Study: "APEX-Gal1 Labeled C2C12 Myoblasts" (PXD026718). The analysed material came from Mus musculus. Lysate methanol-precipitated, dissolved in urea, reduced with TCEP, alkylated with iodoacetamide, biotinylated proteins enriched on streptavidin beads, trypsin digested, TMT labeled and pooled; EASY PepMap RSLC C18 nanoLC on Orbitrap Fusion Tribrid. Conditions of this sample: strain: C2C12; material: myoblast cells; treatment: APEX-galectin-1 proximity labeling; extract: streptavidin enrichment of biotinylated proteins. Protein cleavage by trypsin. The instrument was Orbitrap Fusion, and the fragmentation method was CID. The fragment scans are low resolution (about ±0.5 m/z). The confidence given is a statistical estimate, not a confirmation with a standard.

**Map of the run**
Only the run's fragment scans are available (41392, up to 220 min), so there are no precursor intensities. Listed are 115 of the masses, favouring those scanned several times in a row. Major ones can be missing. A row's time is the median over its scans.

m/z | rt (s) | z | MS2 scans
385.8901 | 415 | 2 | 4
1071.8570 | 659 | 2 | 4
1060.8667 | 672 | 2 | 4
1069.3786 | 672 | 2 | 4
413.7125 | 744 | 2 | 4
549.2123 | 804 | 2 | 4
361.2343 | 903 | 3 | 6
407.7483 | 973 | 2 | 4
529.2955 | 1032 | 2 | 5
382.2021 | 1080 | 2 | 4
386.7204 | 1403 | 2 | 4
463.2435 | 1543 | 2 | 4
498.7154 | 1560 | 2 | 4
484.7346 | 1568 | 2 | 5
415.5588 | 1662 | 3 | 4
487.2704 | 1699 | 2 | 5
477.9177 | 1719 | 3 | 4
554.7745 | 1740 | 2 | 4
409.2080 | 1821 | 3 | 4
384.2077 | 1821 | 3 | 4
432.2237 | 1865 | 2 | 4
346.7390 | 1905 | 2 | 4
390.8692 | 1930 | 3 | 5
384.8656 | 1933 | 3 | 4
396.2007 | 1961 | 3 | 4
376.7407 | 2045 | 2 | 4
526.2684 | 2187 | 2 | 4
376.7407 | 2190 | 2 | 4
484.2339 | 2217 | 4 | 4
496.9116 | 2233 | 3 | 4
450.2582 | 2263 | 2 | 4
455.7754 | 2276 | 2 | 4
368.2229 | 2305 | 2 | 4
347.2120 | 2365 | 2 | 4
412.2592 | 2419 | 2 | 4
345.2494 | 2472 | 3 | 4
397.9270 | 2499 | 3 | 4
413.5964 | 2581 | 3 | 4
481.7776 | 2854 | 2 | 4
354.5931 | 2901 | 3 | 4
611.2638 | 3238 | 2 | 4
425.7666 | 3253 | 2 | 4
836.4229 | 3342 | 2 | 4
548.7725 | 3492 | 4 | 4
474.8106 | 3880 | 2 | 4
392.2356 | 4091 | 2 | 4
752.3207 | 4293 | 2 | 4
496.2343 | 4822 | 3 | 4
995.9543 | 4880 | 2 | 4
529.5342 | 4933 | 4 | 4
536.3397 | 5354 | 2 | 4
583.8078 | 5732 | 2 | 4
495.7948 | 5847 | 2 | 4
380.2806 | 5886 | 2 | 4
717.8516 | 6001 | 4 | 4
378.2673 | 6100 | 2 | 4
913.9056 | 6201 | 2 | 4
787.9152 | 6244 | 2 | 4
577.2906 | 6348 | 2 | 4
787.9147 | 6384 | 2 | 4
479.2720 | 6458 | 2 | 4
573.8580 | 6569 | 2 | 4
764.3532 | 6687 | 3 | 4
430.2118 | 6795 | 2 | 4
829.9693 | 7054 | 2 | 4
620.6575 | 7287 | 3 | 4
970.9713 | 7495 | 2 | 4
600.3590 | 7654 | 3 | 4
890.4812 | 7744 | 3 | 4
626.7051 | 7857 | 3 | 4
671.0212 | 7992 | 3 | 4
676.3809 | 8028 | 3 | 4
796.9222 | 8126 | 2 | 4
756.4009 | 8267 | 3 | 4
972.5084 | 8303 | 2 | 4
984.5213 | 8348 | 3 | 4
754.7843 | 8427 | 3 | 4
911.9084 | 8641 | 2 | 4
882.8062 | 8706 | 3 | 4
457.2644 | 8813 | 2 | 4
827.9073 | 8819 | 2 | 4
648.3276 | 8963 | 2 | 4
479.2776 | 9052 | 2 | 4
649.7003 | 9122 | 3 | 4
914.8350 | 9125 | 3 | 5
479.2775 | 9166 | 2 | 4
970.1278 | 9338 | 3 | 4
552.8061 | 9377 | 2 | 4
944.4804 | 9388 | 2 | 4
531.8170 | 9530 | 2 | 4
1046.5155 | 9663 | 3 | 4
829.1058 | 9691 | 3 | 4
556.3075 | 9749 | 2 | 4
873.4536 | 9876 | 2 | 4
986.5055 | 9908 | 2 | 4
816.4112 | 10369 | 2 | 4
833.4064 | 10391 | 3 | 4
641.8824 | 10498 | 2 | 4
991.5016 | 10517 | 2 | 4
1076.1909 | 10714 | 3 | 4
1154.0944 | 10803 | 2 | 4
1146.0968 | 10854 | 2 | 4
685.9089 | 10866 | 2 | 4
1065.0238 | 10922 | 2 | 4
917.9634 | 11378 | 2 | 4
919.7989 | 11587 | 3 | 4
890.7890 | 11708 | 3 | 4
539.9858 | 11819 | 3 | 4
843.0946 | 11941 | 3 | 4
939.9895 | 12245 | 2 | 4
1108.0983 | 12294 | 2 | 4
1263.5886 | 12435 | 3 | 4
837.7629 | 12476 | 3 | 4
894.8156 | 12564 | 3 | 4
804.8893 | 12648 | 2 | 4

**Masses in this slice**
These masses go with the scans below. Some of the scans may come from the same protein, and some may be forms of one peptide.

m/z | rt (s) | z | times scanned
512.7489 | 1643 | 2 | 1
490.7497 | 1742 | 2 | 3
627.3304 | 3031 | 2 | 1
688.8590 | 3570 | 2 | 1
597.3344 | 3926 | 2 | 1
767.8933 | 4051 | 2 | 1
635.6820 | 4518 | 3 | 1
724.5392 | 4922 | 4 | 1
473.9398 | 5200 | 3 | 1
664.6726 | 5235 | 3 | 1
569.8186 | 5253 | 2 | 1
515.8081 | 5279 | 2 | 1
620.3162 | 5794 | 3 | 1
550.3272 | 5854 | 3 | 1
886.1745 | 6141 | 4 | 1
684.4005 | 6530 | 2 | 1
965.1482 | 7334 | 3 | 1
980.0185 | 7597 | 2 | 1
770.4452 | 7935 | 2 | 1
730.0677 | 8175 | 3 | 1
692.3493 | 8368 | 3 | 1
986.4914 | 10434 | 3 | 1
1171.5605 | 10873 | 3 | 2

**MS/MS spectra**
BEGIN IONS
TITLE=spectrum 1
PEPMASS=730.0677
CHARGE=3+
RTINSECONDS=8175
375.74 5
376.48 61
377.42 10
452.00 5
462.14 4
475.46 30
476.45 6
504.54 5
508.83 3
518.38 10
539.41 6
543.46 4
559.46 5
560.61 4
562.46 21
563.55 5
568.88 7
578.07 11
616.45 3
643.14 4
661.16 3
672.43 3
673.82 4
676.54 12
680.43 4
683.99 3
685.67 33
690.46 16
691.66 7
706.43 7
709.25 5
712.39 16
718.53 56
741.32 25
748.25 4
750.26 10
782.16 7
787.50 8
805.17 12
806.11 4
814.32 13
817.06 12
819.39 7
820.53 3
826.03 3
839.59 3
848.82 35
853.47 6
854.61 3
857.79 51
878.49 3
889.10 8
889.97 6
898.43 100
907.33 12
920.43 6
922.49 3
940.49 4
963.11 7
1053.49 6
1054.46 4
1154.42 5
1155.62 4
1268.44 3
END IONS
Interpreted peaks: y1 +K[TMT6plex] 376.48; y2 +V 475.46; y3 +S 562.46; y4 +Q 690.46; b3 +[TMT6plex]-EAL 543.46; b4 +Y 706.43; b5 +F 853.47; b6 +S 940.49; b8 2+ +LT 578.07; b10 2+ +NT 685.67; b11 2+ +E 750.26; b12 2+ +Q 814.32; b13 2+ +S 857.79; b14 2+ +V 907.33; b10-H2O 2+ 676.54; b12-H2O 2+ 805.17; b13-H2O 2+ 848.82; y1 M+1 377.42; y2 M+1 476.45; y3 M+1 563.55; b5 M+1 854.61
Possible identities:
#1 [TMT6plex]-EALYFSLTNTEQSVK[TMT6plex], probability 99%
From: Nidogen-2 (Nid2, O88322)

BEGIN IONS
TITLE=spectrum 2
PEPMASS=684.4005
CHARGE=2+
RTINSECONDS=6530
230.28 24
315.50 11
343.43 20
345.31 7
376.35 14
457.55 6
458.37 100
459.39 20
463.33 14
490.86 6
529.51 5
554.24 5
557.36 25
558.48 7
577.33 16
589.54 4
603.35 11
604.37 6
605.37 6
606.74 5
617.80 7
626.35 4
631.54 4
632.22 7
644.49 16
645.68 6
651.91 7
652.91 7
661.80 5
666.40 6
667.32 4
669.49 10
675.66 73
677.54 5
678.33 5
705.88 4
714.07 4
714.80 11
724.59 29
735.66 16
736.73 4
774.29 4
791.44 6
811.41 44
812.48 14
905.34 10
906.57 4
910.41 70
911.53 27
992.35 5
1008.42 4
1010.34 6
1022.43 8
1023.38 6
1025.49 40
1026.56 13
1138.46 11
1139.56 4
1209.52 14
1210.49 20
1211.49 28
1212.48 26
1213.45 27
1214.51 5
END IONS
Interpreted peaks: y1 +K[TMT6plex] 376.35; y2 +S 463.33; y3 +N 577.33; y4 +F 724.59; y5 +S 811.41; y6 +V 910.41; y7 +D 1025.49; b1 +[TMT6plex]-I 343.43; b2 +D 458.37; b3 +V 557.36; b4 +S 644.49; b5 +F 791.44; b6 +N 905.34; b4-H2O 626.35; a1 315.50; a3 529.51; parent-H2O 2+ 675.66; b2 M+1 459.39; b3 M+1 558.48; b4 M+1 645.68; y5 M+1 812.48; y6 M+1 911.53; y7 M+1 1026.56
Possible identities:
#1 [TMT6plex]-IDVSFNSK[TMT6plex], probability 99%
From: Nidogen-2 (Nid2, O88322)

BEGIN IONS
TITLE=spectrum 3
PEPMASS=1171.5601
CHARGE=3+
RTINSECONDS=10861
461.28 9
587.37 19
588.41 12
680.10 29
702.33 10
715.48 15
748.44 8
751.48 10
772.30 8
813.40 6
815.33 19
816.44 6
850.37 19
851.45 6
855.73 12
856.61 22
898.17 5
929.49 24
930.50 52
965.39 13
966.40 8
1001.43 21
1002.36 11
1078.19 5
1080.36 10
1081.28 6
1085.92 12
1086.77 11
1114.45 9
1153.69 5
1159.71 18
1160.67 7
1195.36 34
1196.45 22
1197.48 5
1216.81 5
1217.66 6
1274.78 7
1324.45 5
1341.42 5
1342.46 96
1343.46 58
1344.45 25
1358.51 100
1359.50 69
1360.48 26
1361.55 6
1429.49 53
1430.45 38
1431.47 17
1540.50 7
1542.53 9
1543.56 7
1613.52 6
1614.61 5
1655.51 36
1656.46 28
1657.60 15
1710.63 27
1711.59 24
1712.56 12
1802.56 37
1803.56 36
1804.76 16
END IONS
Interpreted peaks: y5 587.37; y6 +D 702.33; y7 +I 815.33; y8 +D 930.50; y9 +A 1001.43; y10 +L 1114.45; y12 +PF 1358.51; y12 2+ 680.10; y13 +A 1429.49; y13 2+ 715.48; y14 +I 1542.53; y14 2+ 772.30; y15 +A 1613.52; y16 +P 1710.63; y16 2+ 855.73; y17 2+ +F 929.49; y20 2+ +PTD 1085.92; y21 2+ +F 1159.71; y22 2+ +D 1216.81; y23 2+ +D 1274.78; b5 850.37; b6 +D 965.39; b7 +D 1080.36; b8 +D 1195.36; b9 +F 1342.46; b11 +PT 1540.50; b12 +D 1655.51; b13 +F 1802.56; b17 2+ 1078.19; y12-NH3 1341.42; b9-H2O 1324.45; y7 M+1 816.44; b5 M+1 851.45; b6 M+1 966.40; y9 M+1 1002.36; b7 M+1 1081.28; b8 M+1 1196.45; b9 M+1 1343.46; y12 M+1 1359.50; y13 M+1 1430.45; y14 M+1 1543.56; y15 M+1 1614.61; b12 M+1 1656.46; y16 M+1 1711.59; b13 M+1 1803.56
Possible identities:
#1 [TMT6plex]-ETQYVDDDFPTDFPAIAPFLADIDTSHSR, probability 99%
From: Nidogen-2 (Nid2, O88322)

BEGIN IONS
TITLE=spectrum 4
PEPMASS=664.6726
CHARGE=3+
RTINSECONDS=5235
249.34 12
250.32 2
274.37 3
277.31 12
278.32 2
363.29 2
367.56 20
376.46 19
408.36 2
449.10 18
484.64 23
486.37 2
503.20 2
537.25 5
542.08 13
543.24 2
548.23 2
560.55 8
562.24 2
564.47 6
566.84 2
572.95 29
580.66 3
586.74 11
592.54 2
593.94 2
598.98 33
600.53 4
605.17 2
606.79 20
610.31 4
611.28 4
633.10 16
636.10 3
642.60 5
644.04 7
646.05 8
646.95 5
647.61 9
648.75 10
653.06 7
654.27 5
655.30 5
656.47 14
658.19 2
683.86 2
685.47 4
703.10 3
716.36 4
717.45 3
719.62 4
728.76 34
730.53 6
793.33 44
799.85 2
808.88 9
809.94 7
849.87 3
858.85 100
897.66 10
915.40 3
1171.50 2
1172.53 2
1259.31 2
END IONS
Interpreted peaks: y1 +K[TMT6plex] 376.46; y2 2+ +K[TMT6plex] 367.56; y3 2+ +Y 449.10; y4 2+ +A 484.64; y5 2+ +D 542.08; y6 2+ +E 606.79; y8 2+ +ED 728.76; y9 2+ +E 793.33; y10 2+ +M 858.85; y10 3+ 572.95; b2 +YL 277.31; b3 +M 408.36; b4 +E 537.25; b10 1259.31; b11 2+ +K[TMT6plex] 808.88; a2 249.34
Possible identities:
#1 YLMEEDEDAYK[TMT6plex]K[TMT6plex], probability 99%
From: Large ribosomal subunit protein uL18 (Rpl5, P47962)

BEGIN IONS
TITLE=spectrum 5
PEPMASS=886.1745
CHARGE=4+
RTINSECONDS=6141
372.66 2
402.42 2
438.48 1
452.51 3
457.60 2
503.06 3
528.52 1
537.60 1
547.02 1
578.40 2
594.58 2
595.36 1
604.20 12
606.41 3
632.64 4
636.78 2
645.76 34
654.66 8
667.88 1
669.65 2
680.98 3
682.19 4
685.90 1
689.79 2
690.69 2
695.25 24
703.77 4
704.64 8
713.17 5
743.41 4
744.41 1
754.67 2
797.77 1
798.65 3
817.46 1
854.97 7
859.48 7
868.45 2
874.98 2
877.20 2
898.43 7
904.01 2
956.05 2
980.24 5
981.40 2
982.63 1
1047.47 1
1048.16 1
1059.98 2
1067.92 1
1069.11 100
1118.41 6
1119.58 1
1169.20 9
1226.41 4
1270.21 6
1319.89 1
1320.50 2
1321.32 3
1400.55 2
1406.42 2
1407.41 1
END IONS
Interpreted peaks: y10 2+ 754.67; y17 2+ 1118.41; y19 2+ +DT 1226.41; b4 606.41; b5 +H 743.41; b6 2+ +C[Carbamidomethyl] 452.51; b7 2+ +T 503.06; b9 2+ +SD 604.20; b10 2+ +T 654.66; b11 2+ +V 703.77; b11-H2O 2+ 695.25; b21-H2O 2+ 1321.32; b5 M+1 744.41
Possible identities:
#1 [TMT6plex]-GDGFHC[Carbamidomethyl]TSDTVPEDSISGLK[TMT6plex]PC[Carbamidomethyl]EYQQR, probability 99%
From: Nidogen-2 (Nid2, O88322)

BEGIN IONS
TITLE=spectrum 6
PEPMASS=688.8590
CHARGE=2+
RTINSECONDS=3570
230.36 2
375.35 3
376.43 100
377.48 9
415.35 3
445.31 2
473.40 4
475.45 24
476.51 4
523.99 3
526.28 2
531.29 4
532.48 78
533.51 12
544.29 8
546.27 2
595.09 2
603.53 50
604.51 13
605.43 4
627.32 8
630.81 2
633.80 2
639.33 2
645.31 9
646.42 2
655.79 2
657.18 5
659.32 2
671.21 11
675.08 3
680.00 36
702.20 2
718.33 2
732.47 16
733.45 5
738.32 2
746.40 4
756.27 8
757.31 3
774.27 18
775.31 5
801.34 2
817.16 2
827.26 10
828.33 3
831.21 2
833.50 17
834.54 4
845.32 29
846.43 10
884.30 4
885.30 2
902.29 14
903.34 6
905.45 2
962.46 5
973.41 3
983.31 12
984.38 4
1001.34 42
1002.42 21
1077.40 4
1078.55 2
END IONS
Interpreted peaks: y1 +K[TMT6plex] 376.43; y2 +V 475.45; y3 +G 532.48; y4 +A 603.53; y5 +E 732.47; y6 +T 833.50; y7 +E 962.46; b4 415.35; b5 +E 544.29; b6 +T 645.31; b7 +E 774.27; b8 +A 845.32; b9 +G 902.29; b10 +V 1001.34; b6-H2O 627.32; b7-H2O 756.27; b8-H2O 827.26; b9-H2O 884.30; b10-H2O 983.31; a7 746.40; a10 973.41; parent-H2O 2+ 680.00; y1 M+1 377.48; y2 M+1 476.51; y3 M+1 533.51; y4 M+1 604.51; b6 M+1 646.42; y5 M+1 733.45; b7-H2O M+1 757.31; b7 M+1 775.31; b8-H2O M+1 828.33; y6 M+1 834.54; b8 M+1 846.43; b9-H2O M+1 885.30; b9 M+1 903.34; b10-H2O M+1 984.38; b10 M+1 1002.42
Possible identities:
#1 VAEDETEAGVK[TMT6plex], probability 99%
From: Amino acid transporter heavy chain SLC3A2 (Slc3a2, P10852)

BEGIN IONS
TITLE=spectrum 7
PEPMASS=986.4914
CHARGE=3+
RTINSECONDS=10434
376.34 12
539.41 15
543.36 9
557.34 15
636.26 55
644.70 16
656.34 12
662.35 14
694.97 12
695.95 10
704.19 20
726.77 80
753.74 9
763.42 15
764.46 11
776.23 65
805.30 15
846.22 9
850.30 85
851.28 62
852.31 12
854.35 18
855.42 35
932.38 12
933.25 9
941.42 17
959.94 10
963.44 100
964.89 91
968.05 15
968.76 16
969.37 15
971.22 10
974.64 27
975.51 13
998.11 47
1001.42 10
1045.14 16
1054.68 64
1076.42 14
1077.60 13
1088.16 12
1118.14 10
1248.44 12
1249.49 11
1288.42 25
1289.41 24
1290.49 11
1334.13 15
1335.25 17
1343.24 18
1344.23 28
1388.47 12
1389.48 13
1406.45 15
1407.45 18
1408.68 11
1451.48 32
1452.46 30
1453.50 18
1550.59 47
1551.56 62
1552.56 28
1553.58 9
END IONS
Interpreted peaks: y5 662.35; y6 +T 763.42; y7 +S 850.30; y8 +I 963.44; y9 +I 1076.42; y11 +N[Deamidated]G 1248.44; y13 +GT 1406.45; y13 2+ 704.19; y14 2+ +V 753.74; b5 854.35; b6 +F 1001.42; b9 +SSL 1288.42; b10 +Y 1451.48; b11 +V 1550.59; b13 2+ +GT 855.42; b22 2+ 1343.24; b17-H2O 2+ 1045.14; b22-H2O 2+ 1334.13; y11 M+1 1249.49; b9 M+1 1289.41; b10 M+1 1452.46
Possible identities:
#1 [TMT6plex]-FYDAQFSSLYVGTN[Deamidated]GIISTQDFPR as its M+1 isotope, probability 90%
From: Nidogen-2 (Nid2, O88322)

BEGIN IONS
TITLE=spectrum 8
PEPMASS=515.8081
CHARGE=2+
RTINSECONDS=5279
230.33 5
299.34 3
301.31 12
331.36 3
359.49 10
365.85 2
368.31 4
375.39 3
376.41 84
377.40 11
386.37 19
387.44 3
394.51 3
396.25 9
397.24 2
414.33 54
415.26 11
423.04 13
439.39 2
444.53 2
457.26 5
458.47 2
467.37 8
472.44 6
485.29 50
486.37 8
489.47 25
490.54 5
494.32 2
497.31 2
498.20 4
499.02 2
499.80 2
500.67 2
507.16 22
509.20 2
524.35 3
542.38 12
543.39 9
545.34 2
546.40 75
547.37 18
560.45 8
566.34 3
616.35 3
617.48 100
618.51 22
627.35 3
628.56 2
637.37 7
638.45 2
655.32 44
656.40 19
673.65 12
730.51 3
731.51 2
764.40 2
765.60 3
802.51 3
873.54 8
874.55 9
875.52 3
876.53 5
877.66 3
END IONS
Interpreted peaks: y1 +K[TMT6plex] 376.41; y2 +L 489.47; y3 +G 546.40; y4 +A 617.48; y5 +I 730.51; y7 2+ +GG 423.04; b4 301.31; b5 +I 414.33; b6 +A 485.29; b7 +G 542.38; b8 +L 655.32; y2-NH3 472.44; b5-H2O 396.25; b6-H2O 467.37; b7-H2O 524.35; b8-H2O 637.37; parent-H2O 2+ 507.16; y1 M+1 377.40; b5-H2O M+1 397.24; b5 M+1 415.26; b6 M+1 486.37; y2 M+1 490.54; y3 M+1 547.37; y4 M+1 618.51; b8-H2O M+1 638.45; b8 M+1 656.40; y5 M+1 731.51
Possible identities:
#1 DAGGIAGLK[TMT6plex], probability 99%
From: Amino acid transporter heavy chain SLC3A2 (Slc3a2, P10852)

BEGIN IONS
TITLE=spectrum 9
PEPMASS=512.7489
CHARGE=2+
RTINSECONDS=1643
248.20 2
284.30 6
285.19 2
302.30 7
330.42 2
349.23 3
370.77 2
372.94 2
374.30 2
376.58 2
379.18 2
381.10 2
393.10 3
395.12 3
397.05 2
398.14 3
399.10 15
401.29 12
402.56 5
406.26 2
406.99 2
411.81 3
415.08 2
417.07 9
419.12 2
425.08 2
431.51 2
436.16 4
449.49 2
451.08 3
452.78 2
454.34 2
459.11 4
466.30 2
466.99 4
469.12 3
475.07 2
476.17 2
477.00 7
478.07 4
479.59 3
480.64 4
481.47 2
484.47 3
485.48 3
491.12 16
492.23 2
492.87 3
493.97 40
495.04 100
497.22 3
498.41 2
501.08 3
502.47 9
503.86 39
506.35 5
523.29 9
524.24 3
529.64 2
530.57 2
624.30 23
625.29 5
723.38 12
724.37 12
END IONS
Interpreted peaks: y3 +SSR 349.23; y4 +S 436.16; y5 +S 523.29; y6 +T 624.30; y7 +V 723.38; b3 +DSV 302.30; b4 +V 401.29; b5 +T 502.47; parent-H2O 2+ 503.86; y5 M+1 524.24; y6 M+1 625.29
Possible identities:
#1 DSVVTSSSSR, probability 99%
From: Nidogen-2 (Nid2, O88322)

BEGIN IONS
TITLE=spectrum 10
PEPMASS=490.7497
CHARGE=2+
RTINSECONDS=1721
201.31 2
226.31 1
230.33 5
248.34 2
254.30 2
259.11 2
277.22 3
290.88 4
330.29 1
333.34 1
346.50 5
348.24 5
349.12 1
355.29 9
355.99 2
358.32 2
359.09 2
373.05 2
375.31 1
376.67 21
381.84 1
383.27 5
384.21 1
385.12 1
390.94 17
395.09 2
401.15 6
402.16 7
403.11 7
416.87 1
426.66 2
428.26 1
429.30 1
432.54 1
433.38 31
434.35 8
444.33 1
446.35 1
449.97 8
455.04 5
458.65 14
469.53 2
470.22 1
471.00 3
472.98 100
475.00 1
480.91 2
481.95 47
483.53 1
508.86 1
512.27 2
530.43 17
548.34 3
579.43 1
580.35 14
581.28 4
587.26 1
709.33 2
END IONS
Interpreted peaks: y2 +GK[TMT6plex] 433.38; y3 +M[Oxidation] 580.35; y4 +E 709.33; y4 2+ 355.29; y5 2+ +A 390.94; b2 +EA 201.31; b4 +AE 401.15; b5 +M[Oxidation] 548.34; b4-H2O 383.27; b5-H2O 530.43; parent-H2O 2+ 481.95; b4-H2O M+1 384.21; y2 M+1 434.35; y3 M+1 581.28
Possible identities:
#1 EAAEM[Oxidation]GK[TMT6plex], probability 99%
From: Elongation factor 1-alpha 1 (Eef1a1, P10126) (or a close relative)

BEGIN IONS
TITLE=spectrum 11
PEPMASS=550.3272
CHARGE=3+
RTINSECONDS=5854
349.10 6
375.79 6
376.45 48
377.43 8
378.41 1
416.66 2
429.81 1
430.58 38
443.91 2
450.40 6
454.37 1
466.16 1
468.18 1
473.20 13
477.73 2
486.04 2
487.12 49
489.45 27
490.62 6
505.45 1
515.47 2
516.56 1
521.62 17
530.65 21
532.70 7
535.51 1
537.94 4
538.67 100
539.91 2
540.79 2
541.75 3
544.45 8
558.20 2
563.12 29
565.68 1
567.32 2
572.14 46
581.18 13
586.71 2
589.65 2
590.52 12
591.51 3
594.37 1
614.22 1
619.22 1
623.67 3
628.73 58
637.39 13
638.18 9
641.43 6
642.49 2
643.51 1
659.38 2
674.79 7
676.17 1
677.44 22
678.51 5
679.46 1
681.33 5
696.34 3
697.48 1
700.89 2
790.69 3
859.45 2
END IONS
Interpreted peaks: y1 +K[TMT6plex] 376.45; y2 +L 489.45; y3 +T 590.52; y4 +S 677.44; y5 +L 790.69; b3 +[TMT6plex]-SHL 567.32; b4 +E 696.34; b5 +Y 859.45; b5 2+ 430.58; b6 2+ +L 487.12; b7 2+ +S 530.65; b8 2+ +T 581.18; b9 2+ +L 637.39; b7-H2O 2+ 521.62; b8-H2O 2+ 572.14; b9-H2O 2+ 628.73; y1 M+1 377.43; y2 M+1 490.62; y3 M+1 591.51; b4 M+1 697.48
Possible identities:
#1 [TMT6plex]-SHLEYLSTLK[TMT6plex], probability 99%
From: Amino acid transporter heavy chain SLC3A2 (Slc3a2, P10852)

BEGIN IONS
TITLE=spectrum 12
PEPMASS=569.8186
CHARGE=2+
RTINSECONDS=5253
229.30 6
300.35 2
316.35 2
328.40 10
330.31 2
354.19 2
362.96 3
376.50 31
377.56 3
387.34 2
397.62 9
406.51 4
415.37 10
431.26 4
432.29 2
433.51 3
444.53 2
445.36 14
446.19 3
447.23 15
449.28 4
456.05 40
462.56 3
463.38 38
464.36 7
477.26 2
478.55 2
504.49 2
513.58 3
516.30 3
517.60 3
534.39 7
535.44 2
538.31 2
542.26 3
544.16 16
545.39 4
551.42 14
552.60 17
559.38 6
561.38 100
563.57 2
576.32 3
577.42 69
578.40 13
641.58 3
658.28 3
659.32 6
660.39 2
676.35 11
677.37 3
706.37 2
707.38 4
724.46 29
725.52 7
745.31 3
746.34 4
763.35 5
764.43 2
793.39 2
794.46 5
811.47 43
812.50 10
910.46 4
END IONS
Compared with scan 2, this peptide measures about 229.16 Da lighter. The peaks in common include scan 2's y1, y2, y3, y4, y5 and y6. Moved by the same mass: scan 2's b2 to 229.30, b3 to 328.40, b4 to 415.37, b6 to 676.35.
Interpreted peaks: y1 +K[TMT6plex] 376.50; y2 +S 463.38; y3 +N 577.42; y4 +F 724.46; y5 +S 811.47; y6 +V 910.46; y6 2+ 456.05; b2 +ID 229.30; b3 +V 328.40; b4 +S 415.37; b6 +FN 676.35; b7 +S 763.35; y2-H2O 445.36; y3-H2O 559.38; y4-NH3 707.38; y5-NH3 794.46; b5-H2O 544.16; b6-NH3 659.32; b7-NH3 746.34; a3 300.35; y1 M+1 377.56; y2-H2O M+1 446.19; y2 M+1 464.36; y3 M+1 578.40; b6-NH3 M+1 660.39; b6 M+1 677.37; y4 M+1 725.52; b7 M+1 764.43; y5 M+1 812.50
Possible identities:
#1 IDVSFNSK[TMT6plex], probability 99%
From: Nidogen-2 (Nid2, O88322)

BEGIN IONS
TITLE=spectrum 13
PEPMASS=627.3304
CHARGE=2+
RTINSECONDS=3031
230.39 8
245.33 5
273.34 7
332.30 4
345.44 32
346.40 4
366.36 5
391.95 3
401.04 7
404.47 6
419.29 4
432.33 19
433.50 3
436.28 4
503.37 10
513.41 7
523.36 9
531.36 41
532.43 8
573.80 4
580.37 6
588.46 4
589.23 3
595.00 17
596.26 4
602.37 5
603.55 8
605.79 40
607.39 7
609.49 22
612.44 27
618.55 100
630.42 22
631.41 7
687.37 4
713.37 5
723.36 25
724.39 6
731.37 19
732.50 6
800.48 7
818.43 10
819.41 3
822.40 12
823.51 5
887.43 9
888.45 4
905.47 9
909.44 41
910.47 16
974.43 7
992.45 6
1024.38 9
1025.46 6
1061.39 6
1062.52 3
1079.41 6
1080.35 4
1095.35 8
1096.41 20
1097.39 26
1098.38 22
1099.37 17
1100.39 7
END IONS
Against scan 9, this peptide measures about 229.16 Da heavier. Recurring here: that scan's y4, y5 and y7. Moved by the same mass: scan 9's b3 to 531.36, b4 to 630.42, b5 to 731.37.
Interpreted peaks: y4 436.28; y5 +S 523.36; y7 +VT 723.36; y8 +V 822.40; y9 +S 909.44; b2 +[TMT6plex]-DS 432.33; b3 +V 531.36; b4 +V 630.42; b5 +T 731.37; b6 +S 818.43; b7 +S 905.47; b8 +S 992.45; b9 +S 1079.41; b3-H2O 513.41; b4-H2O 612.44; b5-H2O 713.37; b6-H2O 800.48; b7-H2O 887.43; b8-H2O 974.43; a3 503.37; a4 602.37; parent-H2O 2+ 618.55; b2 M+1 433.50; b3 M+1 532.43; b4 M+1 631.41; y7 M+1 724.39; b5 M+1 732.50; b6 M+1 819.41; y8 M+1 823.51; b7-H2O M+1 888.45; y9 M+1 910.47; b9 M+1 1080.35
Possible identities:
#1 [TMT6plex]-DSVVTSSSSR, probability 99%
From: Nidogen-2 (Nid2, O88322)

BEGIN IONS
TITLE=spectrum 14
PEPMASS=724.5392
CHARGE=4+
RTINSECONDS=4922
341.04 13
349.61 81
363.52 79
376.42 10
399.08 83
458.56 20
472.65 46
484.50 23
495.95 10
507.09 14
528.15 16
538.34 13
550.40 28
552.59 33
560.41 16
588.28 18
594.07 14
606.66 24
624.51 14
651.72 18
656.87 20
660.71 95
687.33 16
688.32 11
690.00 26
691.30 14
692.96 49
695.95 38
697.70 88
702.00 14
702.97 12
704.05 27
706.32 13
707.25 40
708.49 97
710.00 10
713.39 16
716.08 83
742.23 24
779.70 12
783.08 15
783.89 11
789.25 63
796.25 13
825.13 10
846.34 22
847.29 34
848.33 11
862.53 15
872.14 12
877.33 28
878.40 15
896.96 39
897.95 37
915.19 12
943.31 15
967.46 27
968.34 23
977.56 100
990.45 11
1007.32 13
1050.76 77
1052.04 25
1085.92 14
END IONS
Interpreted peaks: y4 550.40; y5 +H 687.33; y6 +C[Carbamidomethyl] 847.29; y7 +C[Carbamidomethyl] 1007.32; y10 2+ +TGF 656.87; y11 2+ +T 707.25; y12 2+ +Y 789.25; y13 2+ +D 846.34; y14 2+ +T 896.96; y16 2+ +FC[Carbamidomethyl] 1050.76; y17 2+ +A 1085.92; b3 +[TMT6plex]-C[Carbamidomethyl]SQ[Ammonia-loss] 588.28; b4 2+ +H 363.52; b5 +A 796.25; b5 2+ 399.08; b6 +F 943.31; b7 2+ +C[Carbamidomethyl] 552.59; b13-H2O 2+ 862.53; y6 M+1 848.33
Possible identities:
#1 [TMT6plex]-C[Carbamidomethyl]SQ[Ammonia-loss]HAFC[Carbamidomethyl]TDYTTGFC[Carbamidomethyl]C[Carbamidomethyl]HC[Carbamidomethyl]QSR, probability 70%
From: Nidogen-2 (Nid2, O88322), if the peptide is right

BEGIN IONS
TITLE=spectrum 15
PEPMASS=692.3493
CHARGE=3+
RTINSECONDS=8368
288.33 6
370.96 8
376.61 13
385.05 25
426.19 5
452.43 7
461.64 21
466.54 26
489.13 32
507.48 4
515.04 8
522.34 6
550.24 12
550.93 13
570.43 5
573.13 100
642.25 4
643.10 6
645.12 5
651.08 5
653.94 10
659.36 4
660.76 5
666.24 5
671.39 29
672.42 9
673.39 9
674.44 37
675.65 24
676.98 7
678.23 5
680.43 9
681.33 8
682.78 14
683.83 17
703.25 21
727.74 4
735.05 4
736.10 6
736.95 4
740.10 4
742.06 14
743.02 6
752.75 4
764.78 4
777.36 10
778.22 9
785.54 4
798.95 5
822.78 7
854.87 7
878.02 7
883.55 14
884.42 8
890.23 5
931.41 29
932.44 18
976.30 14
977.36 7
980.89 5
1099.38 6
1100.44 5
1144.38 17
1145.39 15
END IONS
Interpreted peaks: y4 522.34; y8 976.30; y8 2+ 489.13; y10 +PA 1144.38; y10 2+ 573.13; y12 2+ +PY 703.25; b4 671.39; b6 +PY 931.41; b8 +PA 1099.38; b8 2+ 550.24; b12 2+ 777.36; b4 M+1 672.42; b6 M+1 932.44; y8 M+1 977.36; b8 M+1 1100.44; y10 M+1 1145.39
Possible identities:
#1 [TMT6plex]-ASPWPYPAPGNWPSYR, probability 90%
From: Nidogen-2 (Nid2, O88322)

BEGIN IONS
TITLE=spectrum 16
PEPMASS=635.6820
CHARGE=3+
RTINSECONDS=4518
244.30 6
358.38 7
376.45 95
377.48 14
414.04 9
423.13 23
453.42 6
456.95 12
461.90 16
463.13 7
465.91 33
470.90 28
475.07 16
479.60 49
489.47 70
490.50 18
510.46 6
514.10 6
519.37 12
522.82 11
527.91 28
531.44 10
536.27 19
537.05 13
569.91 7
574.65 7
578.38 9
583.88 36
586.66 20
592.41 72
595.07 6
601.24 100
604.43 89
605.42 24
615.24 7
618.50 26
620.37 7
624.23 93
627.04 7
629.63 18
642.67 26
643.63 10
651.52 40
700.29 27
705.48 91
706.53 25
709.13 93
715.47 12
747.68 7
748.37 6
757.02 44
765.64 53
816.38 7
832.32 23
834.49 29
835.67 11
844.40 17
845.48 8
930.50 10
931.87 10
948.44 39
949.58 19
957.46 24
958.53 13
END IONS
Interpreted peaks: y1 +K[TMT6plex] 376.45; y2 +L 489.47; y3 +D 604.43; y4 +T 705.48; y5 +E 834.49; y6 +N 948.44; y6 2+ 475.07; y7 2+ +I 531.44; y10 2+ +K[TMT6plex]DE 832.32; b4 715.47; b5 +E 844.40; b6 +I 957.46; b6 2+ 479.60; b7 2+ +N 536.27; b8 2+ +E 601.24; b9 2+ +T 651.52; b10 2+ +D 709.13; b11 2+ +L 765.64; y1 M+1 377.48; y2 M+1 490.50; y3 M+1 605.42; y4 M+1 706.53; y5 M+1 835.67; b5 M+1 845.48; y6 M+1 949.58; b6 M+1 958.53
Possible identities:
#1 NQK[TMT6plex]DEINETDLK[TMT6plex], probability 99%
From: Amino acid transporter heavy chain SLC3A2 (Slc3a2, P10852)

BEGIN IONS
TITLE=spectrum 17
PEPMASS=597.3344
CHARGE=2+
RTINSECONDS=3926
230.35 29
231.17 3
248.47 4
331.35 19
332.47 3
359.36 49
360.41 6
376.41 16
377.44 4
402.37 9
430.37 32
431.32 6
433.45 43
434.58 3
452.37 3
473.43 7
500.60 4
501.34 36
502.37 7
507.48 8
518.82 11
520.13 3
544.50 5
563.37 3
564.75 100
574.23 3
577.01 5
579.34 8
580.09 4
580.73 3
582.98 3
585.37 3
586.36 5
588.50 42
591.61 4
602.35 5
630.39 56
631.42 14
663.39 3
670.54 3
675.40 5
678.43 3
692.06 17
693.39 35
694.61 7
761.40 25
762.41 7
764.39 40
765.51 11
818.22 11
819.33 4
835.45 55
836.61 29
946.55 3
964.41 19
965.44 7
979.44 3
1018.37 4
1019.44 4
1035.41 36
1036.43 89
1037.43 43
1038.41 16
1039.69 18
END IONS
Interpreted peaks: y1 +K[TMT6plex] 376.41; y2 +G 433.45; y4 +EM 693.39; y5 +A 764.39; y6 +A 835.45; b1 +[TMT6plex]-E 359.36; b2 +A 430.37; b3 +A 501.34; b4 +E 630.39; b5 +M 761.40; b6 +G 818.22; y4-H2O 675.40; a1 331.35; a2 402.37; a3 473.43; a4 602.35; parent-H2O 2+ 588.50; b1 M+1 360.41; y1 M+1 377.44; b2 M+1 431.32; y2 M+1 434.58; b3 M+1 502.37; b4 M+1 631.42; b5 M+1 762.41; y5 M+1 765.51; b6 M+1 819.33; y6 M+1 836.61
Possible identities:
#1 [TMT6plex]-EAAEMGK[TMT6plex], probability 99%
From: Elongation factor 1-alpha 1 (Eef1a1, P10126) (or a close relative)

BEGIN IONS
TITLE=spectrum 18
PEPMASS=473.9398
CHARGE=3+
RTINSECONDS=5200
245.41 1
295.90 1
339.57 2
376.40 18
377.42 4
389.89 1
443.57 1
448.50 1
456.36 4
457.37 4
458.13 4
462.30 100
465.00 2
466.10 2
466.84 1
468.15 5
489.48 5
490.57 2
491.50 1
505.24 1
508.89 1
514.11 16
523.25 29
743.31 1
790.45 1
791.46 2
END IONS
Compared with scan 11, the neutral mass is about 229.16 Da lighter. Shared peaks include scan 11's y1 and y2. Shifted by that mass, divided by the ion's charge: that scan's b8 2+ to 466.10, b9 2+ to 523.25.
Interpreted peaks: y1 +K[TMT6plex] 376.40; y2 +L 489.48; b8 2+ 466.10; b9 2+ +L 523.25; b8-H2O 2+ 457.37; b9-H2O 2+ or b9-NH3 2+ 514.11; y1 M+1 377.42; y2 M+1 490.57
Possible identities:
#1 SHLEYLSTLK[TMT6plex], probability 99%
From: Amino acid transporter heavy chain SLC3A2 (Slc3a2, P10852)

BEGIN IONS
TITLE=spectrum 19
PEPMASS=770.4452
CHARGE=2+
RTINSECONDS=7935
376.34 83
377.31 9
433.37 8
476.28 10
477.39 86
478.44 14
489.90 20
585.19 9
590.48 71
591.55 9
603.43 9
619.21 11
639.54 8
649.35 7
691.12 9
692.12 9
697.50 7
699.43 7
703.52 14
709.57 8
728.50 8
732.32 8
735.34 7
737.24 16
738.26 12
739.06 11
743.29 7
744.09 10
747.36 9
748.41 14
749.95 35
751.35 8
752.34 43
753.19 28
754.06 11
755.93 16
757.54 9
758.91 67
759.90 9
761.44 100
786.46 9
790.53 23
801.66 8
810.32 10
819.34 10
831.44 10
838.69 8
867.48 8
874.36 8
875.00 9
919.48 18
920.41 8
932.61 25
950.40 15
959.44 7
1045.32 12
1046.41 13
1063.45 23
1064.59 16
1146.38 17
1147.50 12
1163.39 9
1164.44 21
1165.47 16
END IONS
Interpreted peaks: y1 +K[TMT6plex] 376.34; y2 +T 477.39; y3 +L 590.48; y4 +L 703.52; y5 +S 790.53; y6 +E 919.48; y10 2+ 639.54; b9 950.40; b10 +L 1063.45; b11 +T 1164.44; b6-H2O 603.43; b7-H2O 732.32; b8-H2O 819.34; parent-H2O 2+ 761.44; y1 M+1 377.31; y2 M+1 478.44; y3 M+1 591.55; y6 M+1 920.41; b10 M+1 1064.59; b11 M+1 1165.47
Possible identities:
#1 VYSASLESLLTK[TMT6plex], probability 99%
From: Myb-binding protein 1A (Mybbp1a, Q7TPV4)

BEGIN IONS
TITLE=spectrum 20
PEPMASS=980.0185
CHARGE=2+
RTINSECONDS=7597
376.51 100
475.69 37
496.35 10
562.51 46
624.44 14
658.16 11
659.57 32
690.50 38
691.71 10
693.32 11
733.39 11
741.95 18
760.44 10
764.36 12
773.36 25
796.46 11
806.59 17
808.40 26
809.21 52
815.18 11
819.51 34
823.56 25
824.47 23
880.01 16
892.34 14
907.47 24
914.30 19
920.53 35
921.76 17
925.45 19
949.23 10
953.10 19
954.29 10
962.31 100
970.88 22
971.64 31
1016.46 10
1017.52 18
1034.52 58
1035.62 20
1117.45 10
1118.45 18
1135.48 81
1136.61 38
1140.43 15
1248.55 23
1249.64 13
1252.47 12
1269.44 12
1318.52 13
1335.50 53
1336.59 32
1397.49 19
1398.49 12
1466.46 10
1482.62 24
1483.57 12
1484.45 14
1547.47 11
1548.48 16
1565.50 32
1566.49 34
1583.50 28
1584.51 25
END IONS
Against scan 1, the neutral mass is about 229.16 Da lighter. Recurring here: that scan's y1, y3 and y4. Shifted by that mass: that scan's b5 to 624.44.
Interpreted peaks: y1 +K[TMT6plex] 376.51; y3 +SV 562.51; y4 +Q 690.50; y5 +E 819.51; y6 +T 920.53; y7 +N 1034.52; y8 +T 1135.48; y9 +L 1248.55; y10 +S 1335.50; y11 +F 1482.62; y11 2+ 741.95; y12 2+ +Y 823.56; y13 2+ +L 880.01; b5 624.44; b8 +SLT 925.45; b10 +NT 1140.43; b11 +E 1269.44; b12 +Q 1397.49; y7-H2O 1016.46; y7-NH3 1017.52; b6-H2O 693.32; b8-H2O 907.47; b11-NH3 1252.47; parent-H2O 2+ 970.88; y7 M+1 1035.62; y8 M+1 1136.61; y9 M+1 1249.64; y10 M+1 1336.59; b12 M+1 1398.49; y11 M+1 1483.57
Possible identities:
#1 EALYFSLTNTEQSVK[TMT6plex], probability 99%
From: Nidogen-2 (Nid2, O88322)

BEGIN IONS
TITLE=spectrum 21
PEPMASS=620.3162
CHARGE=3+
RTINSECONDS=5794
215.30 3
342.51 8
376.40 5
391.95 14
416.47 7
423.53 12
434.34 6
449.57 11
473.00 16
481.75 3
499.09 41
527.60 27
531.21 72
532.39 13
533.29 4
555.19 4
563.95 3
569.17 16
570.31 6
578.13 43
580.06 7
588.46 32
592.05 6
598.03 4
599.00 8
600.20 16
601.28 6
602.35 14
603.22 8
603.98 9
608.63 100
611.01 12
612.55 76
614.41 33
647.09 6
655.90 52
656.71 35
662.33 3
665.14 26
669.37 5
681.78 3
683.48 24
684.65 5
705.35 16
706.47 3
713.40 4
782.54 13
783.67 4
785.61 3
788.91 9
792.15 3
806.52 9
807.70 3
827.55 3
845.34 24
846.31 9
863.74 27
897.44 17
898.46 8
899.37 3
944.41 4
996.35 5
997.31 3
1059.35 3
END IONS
Interpreted peaks: y4 434.34; y5 +P 531.21; y7 +SS 705.35; y8 +T 806.52; y10 2+ +VG 481.75; b5 683.48; b5 2+ 342.51; b6 +V 782.54; b6 2+ 391.95; b7 +D 897.44; b8 2+ +V 499.09; b9 2+ +G 527.60; b10 2+ +T 578.13; b15 2+ 785.61; y6-H2O 600.20; y10-H2O 2+ 473.00; b11-H2O 2+ 612.55; b12-H2O 2+ 655.90; b12 2+ or y14-H2O 2+ 665.14; parent-H2O 3+ 614.41; y5 M+1 532.39; b5 M+1 684.65; y7 M+1 706.47; b6 M+1 783.67; y8 M+1 807.70; b7 M+1 898.46
Possible identities:
#1 [TMT6plex]-ADPGLVDVGTSSPGSDR, probability 99%
From: Nidogen-2 (Nid2, O88322)

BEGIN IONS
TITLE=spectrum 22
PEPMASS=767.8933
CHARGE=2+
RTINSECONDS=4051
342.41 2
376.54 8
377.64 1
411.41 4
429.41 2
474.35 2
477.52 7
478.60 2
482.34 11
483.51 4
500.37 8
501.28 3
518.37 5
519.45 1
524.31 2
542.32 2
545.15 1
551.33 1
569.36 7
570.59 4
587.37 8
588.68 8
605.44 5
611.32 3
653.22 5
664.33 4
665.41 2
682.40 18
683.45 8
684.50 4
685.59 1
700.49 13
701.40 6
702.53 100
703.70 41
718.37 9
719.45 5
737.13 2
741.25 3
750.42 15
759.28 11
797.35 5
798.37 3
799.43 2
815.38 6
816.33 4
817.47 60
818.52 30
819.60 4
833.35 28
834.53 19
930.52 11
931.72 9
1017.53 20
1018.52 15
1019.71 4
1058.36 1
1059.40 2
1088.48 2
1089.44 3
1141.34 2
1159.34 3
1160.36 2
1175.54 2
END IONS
Interpreted peaks: y2 +TK[TMT6plex] 477.52; y4 +PQ 702.53; y5 +D 817.47; y7 +SL 1017.53; y9 +SA 1175.54; b5 518.37; b7 +SL 718.37; b8 +D 833.35; b7-H2O 700.49; b8-H2O 815.38; y6 or b9 930.52; y2 M+1 478.60; b5 M+1 519.45; b7-H2O M+1 701.40; y4 M+1 703.70; b7 M+1 719.45; b8-H2O M+1 816.33; y5 M+1 818.52; b8 M+1 834.53; y7 M+1 1018.52
Possible identities:
#1 ETESASLDPQTK[TMT6plex], probability 99%
From: Nidogen-2 (Nid2, O88322)

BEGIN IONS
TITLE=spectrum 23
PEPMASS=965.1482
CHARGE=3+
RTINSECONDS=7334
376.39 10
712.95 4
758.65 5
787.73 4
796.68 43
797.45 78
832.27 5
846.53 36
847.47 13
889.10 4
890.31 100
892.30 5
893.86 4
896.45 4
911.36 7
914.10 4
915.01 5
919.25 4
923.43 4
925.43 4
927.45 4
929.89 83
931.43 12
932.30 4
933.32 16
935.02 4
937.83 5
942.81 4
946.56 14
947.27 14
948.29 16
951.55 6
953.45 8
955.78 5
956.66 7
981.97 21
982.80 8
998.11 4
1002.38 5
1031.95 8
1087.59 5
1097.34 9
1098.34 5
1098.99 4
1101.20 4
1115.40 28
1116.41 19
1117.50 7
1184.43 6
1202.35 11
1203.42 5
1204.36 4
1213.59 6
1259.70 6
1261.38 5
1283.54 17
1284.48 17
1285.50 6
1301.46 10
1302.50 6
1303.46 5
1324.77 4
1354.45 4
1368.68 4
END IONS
Interpreted peaks: y1 +K[TMT6plex] 376.39; y12 2+ 796.68; y13 2+ +V 846.53; y14 2+ +S 890.31; y15 2+ +L 946.56; y16 2+ +A 981.97; b8 832.27; b9 +V 931.43; b10 +A 1002.38; b11 +L 1115.40; b12 +S 1202.35; b13 +V 1301.46; b18 2+ 915.01; y6-NH3 947.27; b11-H2O 1097.34; b12-H2O 1184.43; b13-H2O 1283.54; b13-NH3 1284.48; b9 M+1 932.30; b11 M+1 1116.41; b12 M+1 1203.42; b13-NH3 M+1 1285.50; b13 M+1 1302.50
Possible identities:
#1 VSTTENSLVALSVPAEDDTC[Carbamidomethyl]NSQVK[TMT6plex], probability 90%
From: LIM domain and actin-binding protein 1 (Lima1, Q9ERG0)

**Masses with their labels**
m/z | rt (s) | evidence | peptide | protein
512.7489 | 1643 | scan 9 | DSVVTSSSSR | Nid2
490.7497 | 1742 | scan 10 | EAAEM[Oxidation]GK[TMT6plex] | Eef1a1 (or a close relative)
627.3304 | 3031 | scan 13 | [TMT6plex]-DSVVTSSSSR | Nid2
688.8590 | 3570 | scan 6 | VAEDETEAGVK[TMT6plex] | Slc3a2
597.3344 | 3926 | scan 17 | [TMT6plex]-EAAEMGK[TMT6plex] | Eef1a1 (or a close relative)
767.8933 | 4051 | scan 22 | ETESASLDPQTK[TMT6plex] | Nid2
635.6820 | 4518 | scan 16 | NQK[TMT6plex]DEINETDLK[TMT6plex] | Slc3a2
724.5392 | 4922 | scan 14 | [TMT6plex]-C[Carbamidomethyl]SQ[Ammonia-loss]HAFC[Carbamidomethyl]TDYTTGFC[Carbamidomethyl]C[Carbamidomethyl]HC[Carbamidomethyl]QSR (uncertain) | Nid2, if the peptide is right
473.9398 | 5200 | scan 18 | SHLEYLSTLK[TMT6plex] | Slc3a2
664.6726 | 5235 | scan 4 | YLMEEDEDAYK[TMT6plex]K[TMT6plex] | Rpl5
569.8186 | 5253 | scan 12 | IDVSFNSK[TMT6plex] | Nid2
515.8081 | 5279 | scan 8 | DAGGIAGLK[TMT6plex] | Slc3a2
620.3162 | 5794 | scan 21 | [TMT6plex]-ADPGLVDVGTSSPGSDR | Nid2
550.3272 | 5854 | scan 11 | [TMT6plex]-SHLEYLSTLK[TMT6plex] | Slc3a2
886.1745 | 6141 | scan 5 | [TMT6plex]-GDGFHC[Carbamidomethyl]TSDTVPEDSISGLK[TMT6plex]PC[Carbamidomethyl]EYQQR | Nid2
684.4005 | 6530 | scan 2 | [TMT6plex]-IDVSFNSK[TMT6plex] | Nid2
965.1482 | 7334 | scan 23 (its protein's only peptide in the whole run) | VSTTENSLVALSVPAEDDTC[Carbamidomethyl]NSQVK[TMT6plex] | Lima1 (rests on one peptide)
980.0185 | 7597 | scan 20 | EALYFSLTNTEQSVK[TMT6plex] | Nid2
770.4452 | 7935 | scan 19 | VYSASLESLLTK[TMT6plex] | Mybbp1a
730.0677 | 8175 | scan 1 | [TMT6plex]-EALYFSLTNTEQSVK[TMT6plex] | Nid2
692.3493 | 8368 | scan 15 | [TMT6plex]-ASPWPYPAPGNWPSYR | Nid2
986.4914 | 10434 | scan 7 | [TMT6plex]-FYDAQFSSLYVGTN[Deamidated]GIISTQDFPR as its M+1 isotope | Nid2
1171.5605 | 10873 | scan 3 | [TMT6plex]-ETQYVDDDFPTDFPAIAPFLADIDTSHSR | Nid2

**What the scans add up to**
- Scans 1, 2, 3, 5, 7, 9, 12, 13, 15, 20, 21 and 22: 9 peptides of Nidogen-2 (Nid2, O88322). These scans cover residues 67-119, 239-253, 342-394, 697-706 and 947-973 of its 1403 residues. Scan 14 may belong here too.
- Scans 6, 8, 11, 16 and 18: 4 peptides of Amino acid transporter heavy chain SLC3A2 (Slc3a2, P10852). These scans cover residues 43-53, 130-148 and 160-171 of its 526 residues.